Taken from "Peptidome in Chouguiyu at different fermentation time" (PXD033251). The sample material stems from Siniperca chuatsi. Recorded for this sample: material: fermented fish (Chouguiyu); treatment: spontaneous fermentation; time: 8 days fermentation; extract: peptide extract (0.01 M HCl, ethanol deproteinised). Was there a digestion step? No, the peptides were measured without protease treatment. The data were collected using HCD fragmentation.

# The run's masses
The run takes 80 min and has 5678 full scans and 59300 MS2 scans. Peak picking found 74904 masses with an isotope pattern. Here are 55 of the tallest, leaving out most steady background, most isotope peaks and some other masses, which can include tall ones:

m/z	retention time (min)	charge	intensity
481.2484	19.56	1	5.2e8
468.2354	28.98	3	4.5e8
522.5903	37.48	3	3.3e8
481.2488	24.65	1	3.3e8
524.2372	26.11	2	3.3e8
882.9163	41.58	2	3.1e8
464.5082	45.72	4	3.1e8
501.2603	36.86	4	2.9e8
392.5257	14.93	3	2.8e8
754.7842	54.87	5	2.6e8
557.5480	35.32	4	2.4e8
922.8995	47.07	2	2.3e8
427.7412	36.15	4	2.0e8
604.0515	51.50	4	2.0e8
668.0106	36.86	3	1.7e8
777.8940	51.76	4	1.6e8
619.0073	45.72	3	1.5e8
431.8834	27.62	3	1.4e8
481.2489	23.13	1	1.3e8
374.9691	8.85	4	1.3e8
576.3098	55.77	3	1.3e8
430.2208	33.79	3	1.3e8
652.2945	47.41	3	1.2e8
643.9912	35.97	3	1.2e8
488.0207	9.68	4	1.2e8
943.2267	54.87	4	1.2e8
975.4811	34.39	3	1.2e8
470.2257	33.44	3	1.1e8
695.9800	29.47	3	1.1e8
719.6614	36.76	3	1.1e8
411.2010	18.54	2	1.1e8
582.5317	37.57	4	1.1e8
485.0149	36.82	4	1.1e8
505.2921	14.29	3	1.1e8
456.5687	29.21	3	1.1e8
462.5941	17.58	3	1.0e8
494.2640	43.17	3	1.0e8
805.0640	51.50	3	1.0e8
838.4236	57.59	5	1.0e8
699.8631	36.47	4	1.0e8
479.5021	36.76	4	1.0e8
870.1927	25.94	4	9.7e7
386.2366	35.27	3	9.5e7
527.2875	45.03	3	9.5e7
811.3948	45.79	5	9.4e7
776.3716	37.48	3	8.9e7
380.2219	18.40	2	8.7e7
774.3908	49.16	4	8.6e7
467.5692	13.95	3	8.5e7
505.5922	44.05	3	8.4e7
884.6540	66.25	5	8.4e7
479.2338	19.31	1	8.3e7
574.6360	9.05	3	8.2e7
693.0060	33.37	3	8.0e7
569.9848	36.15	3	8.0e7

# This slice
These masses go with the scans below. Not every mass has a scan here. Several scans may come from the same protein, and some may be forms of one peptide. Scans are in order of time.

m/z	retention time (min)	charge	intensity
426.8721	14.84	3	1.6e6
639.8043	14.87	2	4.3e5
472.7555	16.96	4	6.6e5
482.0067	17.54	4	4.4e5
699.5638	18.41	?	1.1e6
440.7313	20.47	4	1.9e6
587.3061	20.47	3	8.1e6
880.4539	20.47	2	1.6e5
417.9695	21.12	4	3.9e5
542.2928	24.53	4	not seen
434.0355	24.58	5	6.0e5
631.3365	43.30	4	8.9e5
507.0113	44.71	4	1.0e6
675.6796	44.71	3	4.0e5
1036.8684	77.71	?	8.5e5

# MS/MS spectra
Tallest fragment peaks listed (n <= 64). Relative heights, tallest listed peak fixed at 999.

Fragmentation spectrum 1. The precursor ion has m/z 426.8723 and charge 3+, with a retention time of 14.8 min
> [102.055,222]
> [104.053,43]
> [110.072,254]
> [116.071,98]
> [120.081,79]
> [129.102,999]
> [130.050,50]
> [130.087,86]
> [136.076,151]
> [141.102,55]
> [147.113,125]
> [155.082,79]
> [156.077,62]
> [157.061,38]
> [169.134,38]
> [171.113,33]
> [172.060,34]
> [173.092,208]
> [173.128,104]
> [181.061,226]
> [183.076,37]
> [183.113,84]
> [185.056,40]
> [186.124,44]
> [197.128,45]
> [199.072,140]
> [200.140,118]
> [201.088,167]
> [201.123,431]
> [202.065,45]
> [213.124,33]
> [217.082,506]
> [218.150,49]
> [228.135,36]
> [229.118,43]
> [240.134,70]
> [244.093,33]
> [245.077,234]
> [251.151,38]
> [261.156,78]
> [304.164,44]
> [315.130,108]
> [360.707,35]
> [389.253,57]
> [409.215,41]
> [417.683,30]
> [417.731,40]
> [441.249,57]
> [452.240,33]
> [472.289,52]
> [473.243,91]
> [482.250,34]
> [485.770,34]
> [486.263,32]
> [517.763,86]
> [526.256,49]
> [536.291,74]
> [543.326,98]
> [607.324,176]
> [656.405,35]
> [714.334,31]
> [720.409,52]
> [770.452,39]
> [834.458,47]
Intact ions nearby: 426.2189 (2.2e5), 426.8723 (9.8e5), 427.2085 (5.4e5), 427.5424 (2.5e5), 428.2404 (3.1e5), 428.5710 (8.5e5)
Interpreted peaks: immonium E (102.055); immonium M (104.053); y1-H2O (129.102); y1-NH3 (130.087); y1 (147.113); y2-H2O (186.124); a2 (217.082); b2 (245.077); y3 (261.156); y6++ (304.164); internal-AEN (315.130); y7++ (360.707); y4 (389.253); y8-NH3++ (409.215); y8++ (417.731); y5-CH4SO (472.289); y9-H2O++ (473.243); y9++ (482.250); y10-CH4SO++ (485.770); y10++ (517.763); y5 (536.291); y6-CH4SO (543.326); y6 (607.324); y7-CH4SO (656.405); y7 (720.409); y8-CH4SO (770.452); y8 (834.458)
Likeliest peptide: DEAENLAM(+15.99)KGGK
Match probability: 0.99
Source protein: Fast skeletal muscle myosin heavy chain isoform 3 (G0YU50, Siniperca chuatsi)

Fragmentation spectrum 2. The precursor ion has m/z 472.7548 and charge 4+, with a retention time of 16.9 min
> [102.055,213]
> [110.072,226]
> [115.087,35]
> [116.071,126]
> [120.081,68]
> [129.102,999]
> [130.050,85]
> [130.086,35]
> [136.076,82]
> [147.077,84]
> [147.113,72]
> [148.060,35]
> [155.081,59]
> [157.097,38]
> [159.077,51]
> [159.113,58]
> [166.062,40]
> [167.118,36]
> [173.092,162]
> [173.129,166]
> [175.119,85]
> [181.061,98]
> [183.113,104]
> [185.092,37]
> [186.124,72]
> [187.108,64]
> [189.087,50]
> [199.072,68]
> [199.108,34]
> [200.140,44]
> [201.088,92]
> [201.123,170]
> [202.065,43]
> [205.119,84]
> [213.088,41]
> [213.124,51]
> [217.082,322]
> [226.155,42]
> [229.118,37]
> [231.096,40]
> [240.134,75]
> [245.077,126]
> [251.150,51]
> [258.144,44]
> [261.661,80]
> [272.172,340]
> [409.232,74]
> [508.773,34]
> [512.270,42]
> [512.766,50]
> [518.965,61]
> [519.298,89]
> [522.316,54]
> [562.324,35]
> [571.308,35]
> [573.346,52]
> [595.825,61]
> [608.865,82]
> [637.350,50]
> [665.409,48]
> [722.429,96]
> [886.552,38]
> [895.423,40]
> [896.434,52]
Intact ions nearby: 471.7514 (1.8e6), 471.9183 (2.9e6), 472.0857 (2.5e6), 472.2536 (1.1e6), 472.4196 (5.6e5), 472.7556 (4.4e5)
Against scan 1, the neutral mass is about 609.40 Da heavier. Shared peaks include scan 1's b2 and y1. Shifted by that mass, divided by the ion's charge: scan 1's y6++ to 608.865 (y11++ here), y7++ to 665.409 (y12++ here), y8++ to 722.429 (y13++ here).
Interpreted peaks: immonium E (102.055); y1-H2O (129.102); y1-NH3 (130.086); y1 (147.113); a2 (217.082); b2 (245.077); y2-NH3 (258.144); y10++ (573.346); y11++ (608.865); y12++ (665.409); y13++ (722.429); y8 (886.552)
Likeliest peptide: DEAENLAMKGGKKQLQK
Match probability: 0.90
Source protein: Fast skeletal muscle myosin heavy chain isoform 3 (G0YU50, Siniperca chuatsi)

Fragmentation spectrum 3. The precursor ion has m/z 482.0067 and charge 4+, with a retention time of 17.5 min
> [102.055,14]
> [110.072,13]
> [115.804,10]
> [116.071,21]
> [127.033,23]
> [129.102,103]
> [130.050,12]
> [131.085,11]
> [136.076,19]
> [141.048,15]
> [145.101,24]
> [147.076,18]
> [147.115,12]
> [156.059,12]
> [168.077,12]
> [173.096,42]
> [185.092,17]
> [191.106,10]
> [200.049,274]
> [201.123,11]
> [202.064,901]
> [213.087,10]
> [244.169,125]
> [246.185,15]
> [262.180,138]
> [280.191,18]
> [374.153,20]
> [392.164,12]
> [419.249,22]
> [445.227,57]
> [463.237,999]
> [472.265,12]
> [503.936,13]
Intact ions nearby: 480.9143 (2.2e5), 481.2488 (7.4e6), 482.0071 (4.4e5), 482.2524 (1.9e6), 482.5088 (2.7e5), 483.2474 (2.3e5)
Interpreted peaks: immonium E (102.055); immonium H (110.072); y1-NH3 (130.050); y1 (147.076); y9-NH3++ (472.265)
Likeliest peptide: HRLDEAENLAMKGGKKQ
Match probability: 0.60
Source protein: Fast skeletal muscle myosin heavy chain isoform 3 (G0YU50, Siniperca chuatsi), if the peptide is right

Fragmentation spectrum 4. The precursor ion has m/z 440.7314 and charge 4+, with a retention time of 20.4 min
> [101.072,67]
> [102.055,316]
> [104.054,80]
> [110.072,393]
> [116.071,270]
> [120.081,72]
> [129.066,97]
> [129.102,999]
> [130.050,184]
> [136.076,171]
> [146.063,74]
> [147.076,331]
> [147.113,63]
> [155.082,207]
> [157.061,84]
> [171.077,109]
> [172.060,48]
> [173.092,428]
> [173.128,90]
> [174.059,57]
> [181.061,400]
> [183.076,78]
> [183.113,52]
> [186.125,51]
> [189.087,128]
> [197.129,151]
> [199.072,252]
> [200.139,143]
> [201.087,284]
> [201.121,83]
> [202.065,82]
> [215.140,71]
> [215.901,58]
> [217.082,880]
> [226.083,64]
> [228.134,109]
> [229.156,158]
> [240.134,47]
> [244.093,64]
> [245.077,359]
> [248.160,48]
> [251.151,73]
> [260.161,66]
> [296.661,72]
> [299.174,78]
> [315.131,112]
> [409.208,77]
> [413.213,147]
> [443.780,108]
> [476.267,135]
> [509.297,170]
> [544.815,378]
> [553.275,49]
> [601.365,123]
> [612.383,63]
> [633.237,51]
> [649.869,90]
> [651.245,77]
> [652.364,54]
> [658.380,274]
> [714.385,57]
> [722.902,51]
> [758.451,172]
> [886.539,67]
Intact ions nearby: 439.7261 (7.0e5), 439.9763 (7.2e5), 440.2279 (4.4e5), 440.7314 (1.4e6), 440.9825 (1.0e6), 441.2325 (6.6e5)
Compared with scan 2, the neutral mass is about 128.09 Da lighter. Recurring here: scan 2's b2. Moved by the same mass, divided by the ion's charge: that scan's y8 to 758.451 (y7 here), y10++ to 509.297 (y9++ here), y11++ to 544.815 (y10++ here), y13++ to 658.380 (y12++ here).
Interpreted peaks: immonium Q (101.072); immonium E (102.055); immonium M (104.054); y1-H2O (129.066); y1-NH3 (130.050); y1 (147.076); a2 (217.082); b2 (245.077); y2 (260.161); internal-NLA (299.174); internal-AEN (315.131); y8++ (443.780); y9++ (509.297); y10++ (544.815); y12-NH3++ (649.869); y12++ (658.380); y13-NH3++ (714.385); y13++ (722.902); y7 (758.451); y8 (886.539)
Likeliest peptide: DEAENLAMKGGKKQLQ
Match probability: 0.99
Source protein: Fast skeletal muscle myosin heavy chain isoform 3 (G0YU50, Siniperca chuatsi)

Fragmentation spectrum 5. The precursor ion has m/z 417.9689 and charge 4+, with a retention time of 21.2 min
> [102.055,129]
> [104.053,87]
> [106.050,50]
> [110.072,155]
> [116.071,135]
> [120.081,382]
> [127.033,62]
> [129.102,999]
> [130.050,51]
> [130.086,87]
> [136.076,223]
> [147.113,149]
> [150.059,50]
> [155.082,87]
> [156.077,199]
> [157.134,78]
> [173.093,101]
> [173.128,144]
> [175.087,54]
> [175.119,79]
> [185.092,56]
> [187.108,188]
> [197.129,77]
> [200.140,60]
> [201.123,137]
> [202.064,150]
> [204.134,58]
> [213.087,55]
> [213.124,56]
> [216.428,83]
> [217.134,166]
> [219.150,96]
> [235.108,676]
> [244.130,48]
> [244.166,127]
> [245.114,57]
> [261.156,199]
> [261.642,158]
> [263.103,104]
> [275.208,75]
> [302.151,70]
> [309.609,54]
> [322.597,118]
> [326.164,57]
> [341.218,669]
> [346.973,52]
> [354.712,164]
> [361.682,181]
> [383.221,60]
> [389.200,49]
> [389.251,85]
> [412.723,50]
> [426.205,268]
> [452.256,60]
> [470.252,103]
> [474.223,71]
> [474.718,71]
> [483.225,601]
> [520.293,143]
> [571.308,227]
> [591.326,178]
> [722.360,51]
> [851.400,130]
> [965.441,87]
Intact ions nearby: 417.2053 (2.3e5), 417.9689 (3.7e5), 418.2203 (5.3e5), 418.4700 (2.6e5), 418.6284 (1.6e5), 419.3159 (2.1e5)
Relative to scan 1, this peptide measures about 390.25 Da heavier. Shared peaks include that scan's y1, y3 and y4.
Interpreted peaks: immonium E (102.055); immonium M (104.053); immonium H (110.072); y1-H2O (129.102); y1-NH3 (130.086); y1 (147.113); y2-NH3 (187.108); y2 (204.134); y3-NH3 (244.130); y3 (261.156); b4++ (261.642); b5++ (326.164); b6++ (361.682); y4 (389.251); b7++ (426.205); b8-H2O++ (474.223); b8++ (483.225); y5 (520.293); y6 (591.326); b6 (722.360); b7 (851.400); b8 (965.441)
Likeliest peptide: HRLDEAENLAMKGGK
Match probability: 0.99
Source protein: Fast skeletal muscle myosin heavy chain isoform 3 (G0YU50, Siniperca chuatsi)

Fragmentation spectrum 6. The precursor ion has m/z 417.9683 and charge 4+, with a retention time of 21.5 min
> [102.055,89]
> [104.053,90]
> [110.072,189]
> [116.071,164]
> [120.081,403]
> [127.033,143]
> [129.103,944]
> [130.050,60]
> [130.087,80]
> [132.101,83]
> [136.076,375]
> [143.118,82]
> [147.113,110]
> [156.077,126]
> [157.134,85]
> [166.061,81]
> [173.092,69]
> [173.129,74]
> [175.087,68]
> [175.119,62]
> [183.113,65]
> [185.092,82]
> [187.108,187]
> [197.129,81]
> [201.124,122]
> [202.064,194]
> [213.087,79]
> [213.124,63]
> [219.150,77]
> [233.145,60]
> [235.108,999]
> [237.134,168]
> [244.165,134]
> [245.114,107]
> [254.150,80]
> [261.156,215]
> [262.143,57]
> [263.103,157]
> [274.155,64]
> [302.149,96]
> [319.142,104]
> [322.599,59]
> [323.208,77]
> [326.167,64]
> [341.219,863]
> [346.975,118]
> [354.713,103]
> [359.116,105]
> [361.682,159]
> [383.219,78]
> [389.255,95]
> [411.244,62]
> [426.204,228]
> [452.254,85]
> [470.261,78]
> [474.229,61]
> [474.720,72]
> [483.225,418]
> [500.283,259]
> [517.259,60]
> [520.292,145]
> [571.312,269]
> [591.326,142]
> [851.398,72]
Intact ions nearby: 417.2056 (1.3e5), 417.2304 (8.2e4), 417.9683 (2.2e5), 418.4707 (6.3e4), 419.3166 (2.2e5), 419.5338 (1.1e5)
The same precursor as scan 5 and at about the same time. The peaks in common include scan 5's b7, b7++, b8++, y1, y3, y4, y5 and y6.
Interpreted peaks: immonium E (102.055); immonium M (104.053); immonium H (110.072); y1-H2O (129.103); y1-NH3 (130.087); y1 (147.113); y2-NH3 (187.108); y3 (261.156); b5++ (326.167); b6++ (361.682); y4 (389.255); b7++ (426.204); b8++ (483.225); y5 (520.292); y6 (591.326); b7 (851.398)
Likeliest peptide: HRLDEAENLAMKGGK
Match probability: 0.99
Source protein: Fast skeletal muscle myosin heavy chain isoform 3 (G0YU50, Siniperca chuatsi)

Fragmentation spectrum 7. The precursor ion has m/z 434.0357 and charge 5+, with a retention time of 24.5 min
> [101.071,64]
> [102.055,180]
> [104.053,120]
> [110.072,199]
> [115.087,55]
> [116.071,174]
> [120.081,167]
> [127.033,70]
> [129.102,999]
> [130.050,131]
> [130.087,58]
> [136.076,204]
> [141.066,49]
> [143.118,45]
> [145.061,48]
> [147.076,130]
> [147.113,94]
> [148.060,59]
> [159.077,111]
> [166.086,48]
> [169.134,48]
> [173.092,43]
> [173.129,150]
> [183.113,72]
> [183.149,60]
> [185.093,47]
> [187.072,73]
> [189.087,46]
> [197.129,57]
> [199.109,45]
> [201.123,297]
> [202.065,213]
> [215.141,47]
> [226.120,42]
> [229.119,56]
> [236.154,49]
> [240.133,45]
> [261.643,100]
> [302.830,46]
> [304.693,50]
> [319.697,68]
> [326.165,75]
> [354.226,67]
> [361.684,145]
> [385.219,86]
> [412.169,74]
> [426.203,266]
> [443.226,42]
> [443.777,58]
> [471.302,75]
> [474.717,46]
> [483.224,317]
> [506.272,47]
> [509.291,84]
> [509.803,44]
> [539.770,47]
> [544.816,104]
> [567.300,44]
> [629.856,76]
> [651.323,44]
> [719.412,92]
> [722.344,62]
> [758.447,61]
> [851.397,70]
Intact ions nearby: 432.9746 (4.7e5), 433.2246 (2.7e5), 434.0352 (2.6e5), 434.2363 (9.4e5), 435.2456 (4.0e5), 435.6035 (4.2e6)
Against scan 4, the neutral mass is about 406.25 Da heavier. Recurring here: that scan's y1, y7, y8++, y9++ and y10++. Shifted by that mass: scan 4's b2 to 651.323 (b5 here).
Interpreted peaks: immonium Q (101.071); immonium E (102.055); immonium M (104.053); immonium H (110.072); y1-NH3 (130.050); y1 (147.076); b4++ (261.643); b5++ (326.165); b6++ (361.684); internal-RLD (385.219); b7++ (426.203); y8++ (443.777); b8-NH3++ (474.717); b8++ (483.224); y9++ (509.291); b9++ (539.770); y10++ (544.816); b5 (651.323); b6 (722.344); y7 (758.447); b7 (851.397)
Likeliest peptide: HRLDEAENLAMKGGKKQLQ
Match probability: 0.99
Source protein: Fast skeletal muscle myosin heavy chain isoform 3 (G0YU50, Siniperca chuatsi)

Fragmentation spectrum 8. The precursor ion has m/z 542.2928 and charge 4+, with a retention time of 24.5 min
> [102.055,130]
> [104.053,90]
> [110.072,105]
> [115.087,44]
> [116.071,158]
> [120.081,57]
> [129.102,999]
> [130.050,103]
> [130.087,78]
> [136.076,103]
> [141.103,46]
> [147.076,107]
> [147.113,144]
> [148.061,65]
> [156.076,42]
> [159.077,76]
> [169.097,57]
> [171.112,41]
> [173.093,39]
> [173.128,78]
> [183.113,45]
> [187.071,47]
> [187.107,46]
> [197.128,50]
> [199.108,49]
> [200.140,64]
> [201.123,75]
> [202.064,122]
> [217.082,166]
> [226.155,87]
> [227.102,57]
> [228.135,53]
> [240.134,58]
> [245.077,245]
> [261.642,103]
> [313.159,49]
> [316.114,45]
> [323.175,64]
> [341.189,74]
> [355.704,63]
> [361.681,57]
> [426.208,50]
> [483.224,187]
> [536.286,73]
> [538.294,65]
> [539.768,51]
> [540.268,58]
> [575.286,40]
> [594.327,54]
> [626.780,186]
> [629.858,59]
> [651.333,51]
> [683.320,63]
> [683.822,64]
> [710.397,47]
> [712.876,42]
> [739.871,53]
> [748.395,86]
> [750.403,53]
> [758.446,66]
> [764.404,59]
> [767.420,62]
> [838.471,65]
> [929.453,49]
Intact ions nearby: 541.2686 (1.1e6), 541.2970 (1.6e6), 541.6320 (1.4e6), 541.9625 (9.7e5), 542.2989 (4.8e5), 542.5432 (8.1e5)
The same neutral mass as scan 7, at another charge and at about the same time. Shared peaks include that scan's b4++, b6++, b7++, b8++, b9++, y1 and y7.
Interpreted peaks: immonium E (102.055); immonium M (104.053); immonium H (110.072); y1-NH3 (130.050); y1 (147.076); b4++ (261.642); b6++ (361.681); b7++ (426.208); b8++ (483.224); b9++ (539.768); b9++ isotope (540.268); b10++ (575.286); y7 (758.446)
Likeliest peptide: HRLDEAENLAMKGGKKQLQ
Match probability: 0.99
Source protein: Fast skeletal muscle myosin heavy chain isoform 3 (G0YU50, Siniperca chuatsi)

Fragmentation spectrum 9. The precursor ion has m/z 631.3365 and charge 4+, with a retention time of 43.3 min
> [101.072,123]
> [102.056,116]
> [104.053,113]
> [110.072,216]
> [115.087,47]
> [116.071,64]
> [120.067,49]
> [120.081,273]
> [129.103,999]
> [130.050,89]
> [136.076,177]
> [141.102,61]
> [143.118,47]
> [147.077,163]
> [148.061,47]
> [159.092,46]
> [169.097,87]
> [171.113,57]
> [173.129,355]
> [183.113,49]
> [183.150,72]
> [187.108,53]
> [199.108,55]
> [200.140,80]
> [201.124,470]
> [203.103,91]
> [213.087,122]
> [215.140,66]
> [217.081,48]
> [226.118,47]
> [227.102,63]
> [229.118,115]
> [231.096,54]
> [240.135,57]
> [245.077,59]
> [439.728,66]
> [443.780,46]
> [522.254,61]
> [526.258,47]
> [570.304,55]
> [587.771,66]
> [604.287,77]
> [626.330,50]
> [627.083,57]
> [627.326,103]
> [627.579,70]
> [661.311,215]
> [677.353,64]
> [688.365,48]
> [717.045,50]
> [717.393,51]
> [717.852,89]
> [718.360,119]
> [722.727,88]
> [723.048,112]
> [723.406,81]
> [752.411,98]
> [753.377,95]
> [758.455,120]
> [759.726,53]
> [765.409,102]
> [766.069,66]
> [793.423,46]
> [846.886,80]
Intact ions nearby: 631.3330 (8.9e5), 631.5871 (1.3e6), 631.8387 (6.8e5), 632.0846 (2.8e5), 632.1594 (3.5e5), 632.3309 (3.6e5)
Compared with scan 7, this peptide measures about 356.17 Da heavier. Recurring here: that scan's y1, y7 and y8++. Shifted by that mass, divided by the ion's charge: scan 7's b4++ to 439.728 (b7++ here), b7++ to 604.287 (b10++ here), b8++ to 661.311 (b11++ here), b9++ to 717.852 (b12++ here).
Interpreted peaks: immonium Q (101.072); immonium E (102.056); immonium M (104.053); immonium H (110.072); y1-NH3 (130.050); y1 (147.077); a2 (201.124); b2 (229.118); b7++ (439.728); y8++ (443.780); b10++ (604.287); precursor-NH3++++ (627.083); b11++ (661.311); b12++ (717.852); b12++ isotope (718.360); y19+++ (722.727); b13++ (753.377); y7 (758.455); y20+++ (765.409)
Likeliest peptide: DLQHRLDEAENLAMKGGKKQLQ
Match probability: 0.90
Source protein: Fast skeletal muscle myosin heavy chain isoform 3 (G0YU50, Siniperca chuatsi)

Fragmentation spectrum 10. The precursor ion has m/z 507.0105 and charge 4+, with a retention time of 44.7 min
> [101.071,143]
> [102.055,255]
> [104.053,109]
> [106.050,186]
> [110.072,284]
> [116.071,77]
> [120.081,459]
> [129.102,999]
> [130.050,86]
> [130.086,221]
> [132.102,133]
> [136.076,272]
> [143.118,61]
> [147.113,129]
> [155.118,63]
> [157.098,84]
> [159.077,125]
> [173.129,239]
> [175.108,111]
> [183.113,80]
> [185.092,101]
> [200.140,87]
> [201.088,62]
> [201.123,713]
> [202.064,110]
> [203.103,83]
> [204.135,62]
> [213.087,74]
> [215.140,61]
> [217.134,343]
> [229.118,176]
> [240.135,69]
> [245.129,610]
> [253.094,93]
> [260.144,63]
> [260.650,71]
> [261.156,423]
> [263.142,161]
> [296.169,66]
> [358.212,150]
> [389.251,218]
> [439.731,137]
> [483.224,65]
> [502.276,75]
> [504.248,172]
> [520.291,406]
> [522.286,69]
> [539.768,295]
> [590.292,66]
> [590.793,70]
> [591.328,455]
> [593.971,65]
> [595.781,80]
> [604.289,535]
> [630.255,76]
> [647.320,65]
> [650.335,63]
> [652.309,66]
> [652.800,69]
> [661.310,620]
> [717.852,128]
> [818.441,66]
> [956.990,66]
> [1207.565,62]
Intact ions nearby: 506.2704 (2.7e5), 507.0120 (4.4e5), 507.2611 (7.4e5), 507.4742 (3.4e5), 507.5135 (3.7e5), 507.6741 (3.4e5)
Relative to scan 5, this peptide measures about 356.17 Da heavier. Recurring here: that scan's y1, y2, y3, y4, y5 and y6. Shifted by that mass, divided by the ion's charge: scan 5's b4++ to 439.731 (b7++ here), b5++ to 504.248 (b8++ here), b6++ to 539.768 (b9++ here), b7 to 1207.565 (b10 here), b7++ to 604.289 (b10++ here).
Interpreted peaks: immonium Q (101.071); immonium E (102.055); immonium M (104.053); immonium H (110.072); y1-H2O (129.102); y1-NH3 (130.086); y1 (147.113); internal-EA (201.088); a2 (201.123); y2 (204.135); b2 (229.118); internal-MK (260.144); y5++ (260.650); y3 (261.156); y6++ (296.169); y4 (389.251); b7++ (439.731); b8++ (504.248); y5 (520.291); b9++ (539.768); y6 (591.328); b10-NH3++ (595.781); b10++ (604.289); b5 (650.335); b11-H2O++ (652.309); b11-NH3++ (652.800); b11++ (661.310); b12++ (717.852); b10 (1207.565)
Likeliest peptide: DLQHRLDEAENLAMKGGK
Match probability: 0.99
Source protein: Fast skeletal muscle myosin heavy chain isoform 3 (G0YU50, Siniperca chuatsi)

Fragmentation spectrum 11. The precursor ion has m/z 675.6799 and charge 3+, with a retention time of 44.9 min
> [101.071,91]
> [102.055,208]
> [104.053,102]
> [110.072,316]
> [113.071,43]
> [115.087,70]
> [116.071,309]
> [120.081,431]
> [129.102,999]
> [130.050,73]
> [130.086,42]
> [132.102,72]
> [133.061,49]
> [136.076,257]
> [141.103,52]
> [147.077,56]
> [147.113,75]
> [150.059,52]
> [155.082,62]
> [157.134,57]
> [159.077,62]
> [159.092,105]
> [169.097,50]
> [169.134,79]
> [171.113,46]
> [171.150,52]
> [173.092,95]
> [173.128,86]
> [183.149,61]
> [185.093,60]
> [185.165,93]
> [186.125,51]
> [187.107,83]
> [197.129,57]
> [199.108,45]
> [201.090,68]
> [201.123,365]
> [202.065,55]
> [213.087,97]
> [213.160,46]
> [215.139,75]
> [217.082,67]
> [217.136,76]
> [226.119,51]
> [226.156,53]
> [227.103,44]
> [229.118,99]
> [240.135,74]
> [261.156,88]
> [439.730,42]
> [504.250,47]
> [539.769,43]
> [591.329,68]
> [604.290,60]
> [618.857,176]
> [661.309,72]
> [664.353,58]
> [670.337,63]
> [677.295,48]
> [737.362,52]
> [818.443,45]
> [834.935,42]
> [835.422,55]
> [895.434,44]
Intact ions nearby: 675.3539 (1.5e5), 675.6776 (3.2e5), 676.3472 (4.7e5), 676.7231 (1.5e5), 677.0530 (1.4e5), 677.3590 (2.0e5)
Same neutral mass as scan 10, at another charge and at about the same time. Shared peaks include that scan's b7++, b8++, b9++, b10++, b11++, y1, y3 and y6.
Interpreted peaks: immonium Q (101.071); immonium E (102.055); immonium M (104.053); immonium H (110.072); y1-H2O (129.102); y1-NH3 (130.086); y1 (147.113); y2-H2O (186.125); y2-NH3 (187.107); a2 (201.123); b2 (229.118); y3 (261.156); b7++ (439.730); b8++ (504.250); b9++ (539.769); y6 (591.329); b10++ (604.290); b11++ (661.309); y15++ (834.935)
Likeliest peptide: DLQHRLDEAENLAMKGGK
Match probability: 0.99
Source protein: Fast skeletal muscle myosin heavy chain isoform 3 (G0YU50, Siniperca chuatsi)

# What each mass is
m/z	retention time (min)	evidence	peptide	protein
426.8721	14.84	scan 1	DEAENLAM(+15.99)KGGK	Fast skeletal muscle myosin heavy chain isoform 3 (G0YU50)
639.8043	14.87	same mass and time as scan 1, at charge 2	DEAENLAM(+15.99)KGGK	Fast skeletal muscle myosin heavy chain isoform 3 (G0YU50)
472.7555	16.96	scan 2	DEAENLAMKGGKKQLQK	Fast skeletal muscle myosin heavy chain isoform 3 (G0YU50)
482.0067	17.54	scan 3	HRLDEAENLAMKGGKKQ (uncertain)	Fast skeletal muscle myosin heavy chain isoform 3 (G0YU50), if the peptide is right
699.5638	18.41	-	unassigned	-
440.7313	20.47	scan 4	DEAENLAMKGGKKQLQ	Fast skeletal muscle myosin heavy chain isoform 3 (G0YU50)
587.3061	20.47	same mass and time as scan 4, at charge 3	DEAENLAMKGGKKQLQ	Fast skeletal muscle myosin heavy chain isoform 3 (G0YU50)
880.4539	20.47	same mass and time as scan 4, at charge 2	DEAENLAMKGGKKQLQ	Fast skeletal muscle myosin heavy chain isoform 3 (G0YU50)
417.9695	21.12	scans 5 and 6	HRLDEAENLAMKGGK	Fast skeletal muscle myosin heavy chain isoform 3 (G0YU50)
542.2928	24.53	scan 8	HRLDEAENLAMKGGKKQLQ	Fast skeletal muscle myosin heavy chain isoform 3 (G0YU50)
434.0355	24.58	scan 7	HRLDEAENLAMKGGKKQLQ	Fast skeletal muscle myosin heavy chain isoform 3 (G0YU50)
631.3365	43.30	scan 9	DLQHRLDEAENLAMKGGKKQLQ	Fast skeletal muscle myosin heavy chain isoform 3 (G0YU50)
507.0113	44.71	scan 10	DLQHRLDEAENLAMKGGK	Fast skeletal muscle myosin heavy chain isoform 3 (G0YU50)
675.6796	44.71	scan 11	DLQHRLDEAENLAMKGGK	Fast skeletal muscle myosin heavy chain isoform 3 (G0YU50)
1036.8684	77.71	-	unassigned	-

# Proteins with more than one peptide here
- Scans 1, 2, 4, 5, 6, 7, 8, 9, 10 and 11: 7 peptides of Fast skeletal muscle myosin heavy chain isoform 3 (G0YU50, Siniperca chuatsi). These scans cover residues 1795-1817 of its 1937 residues. Scan 3 may belong here too.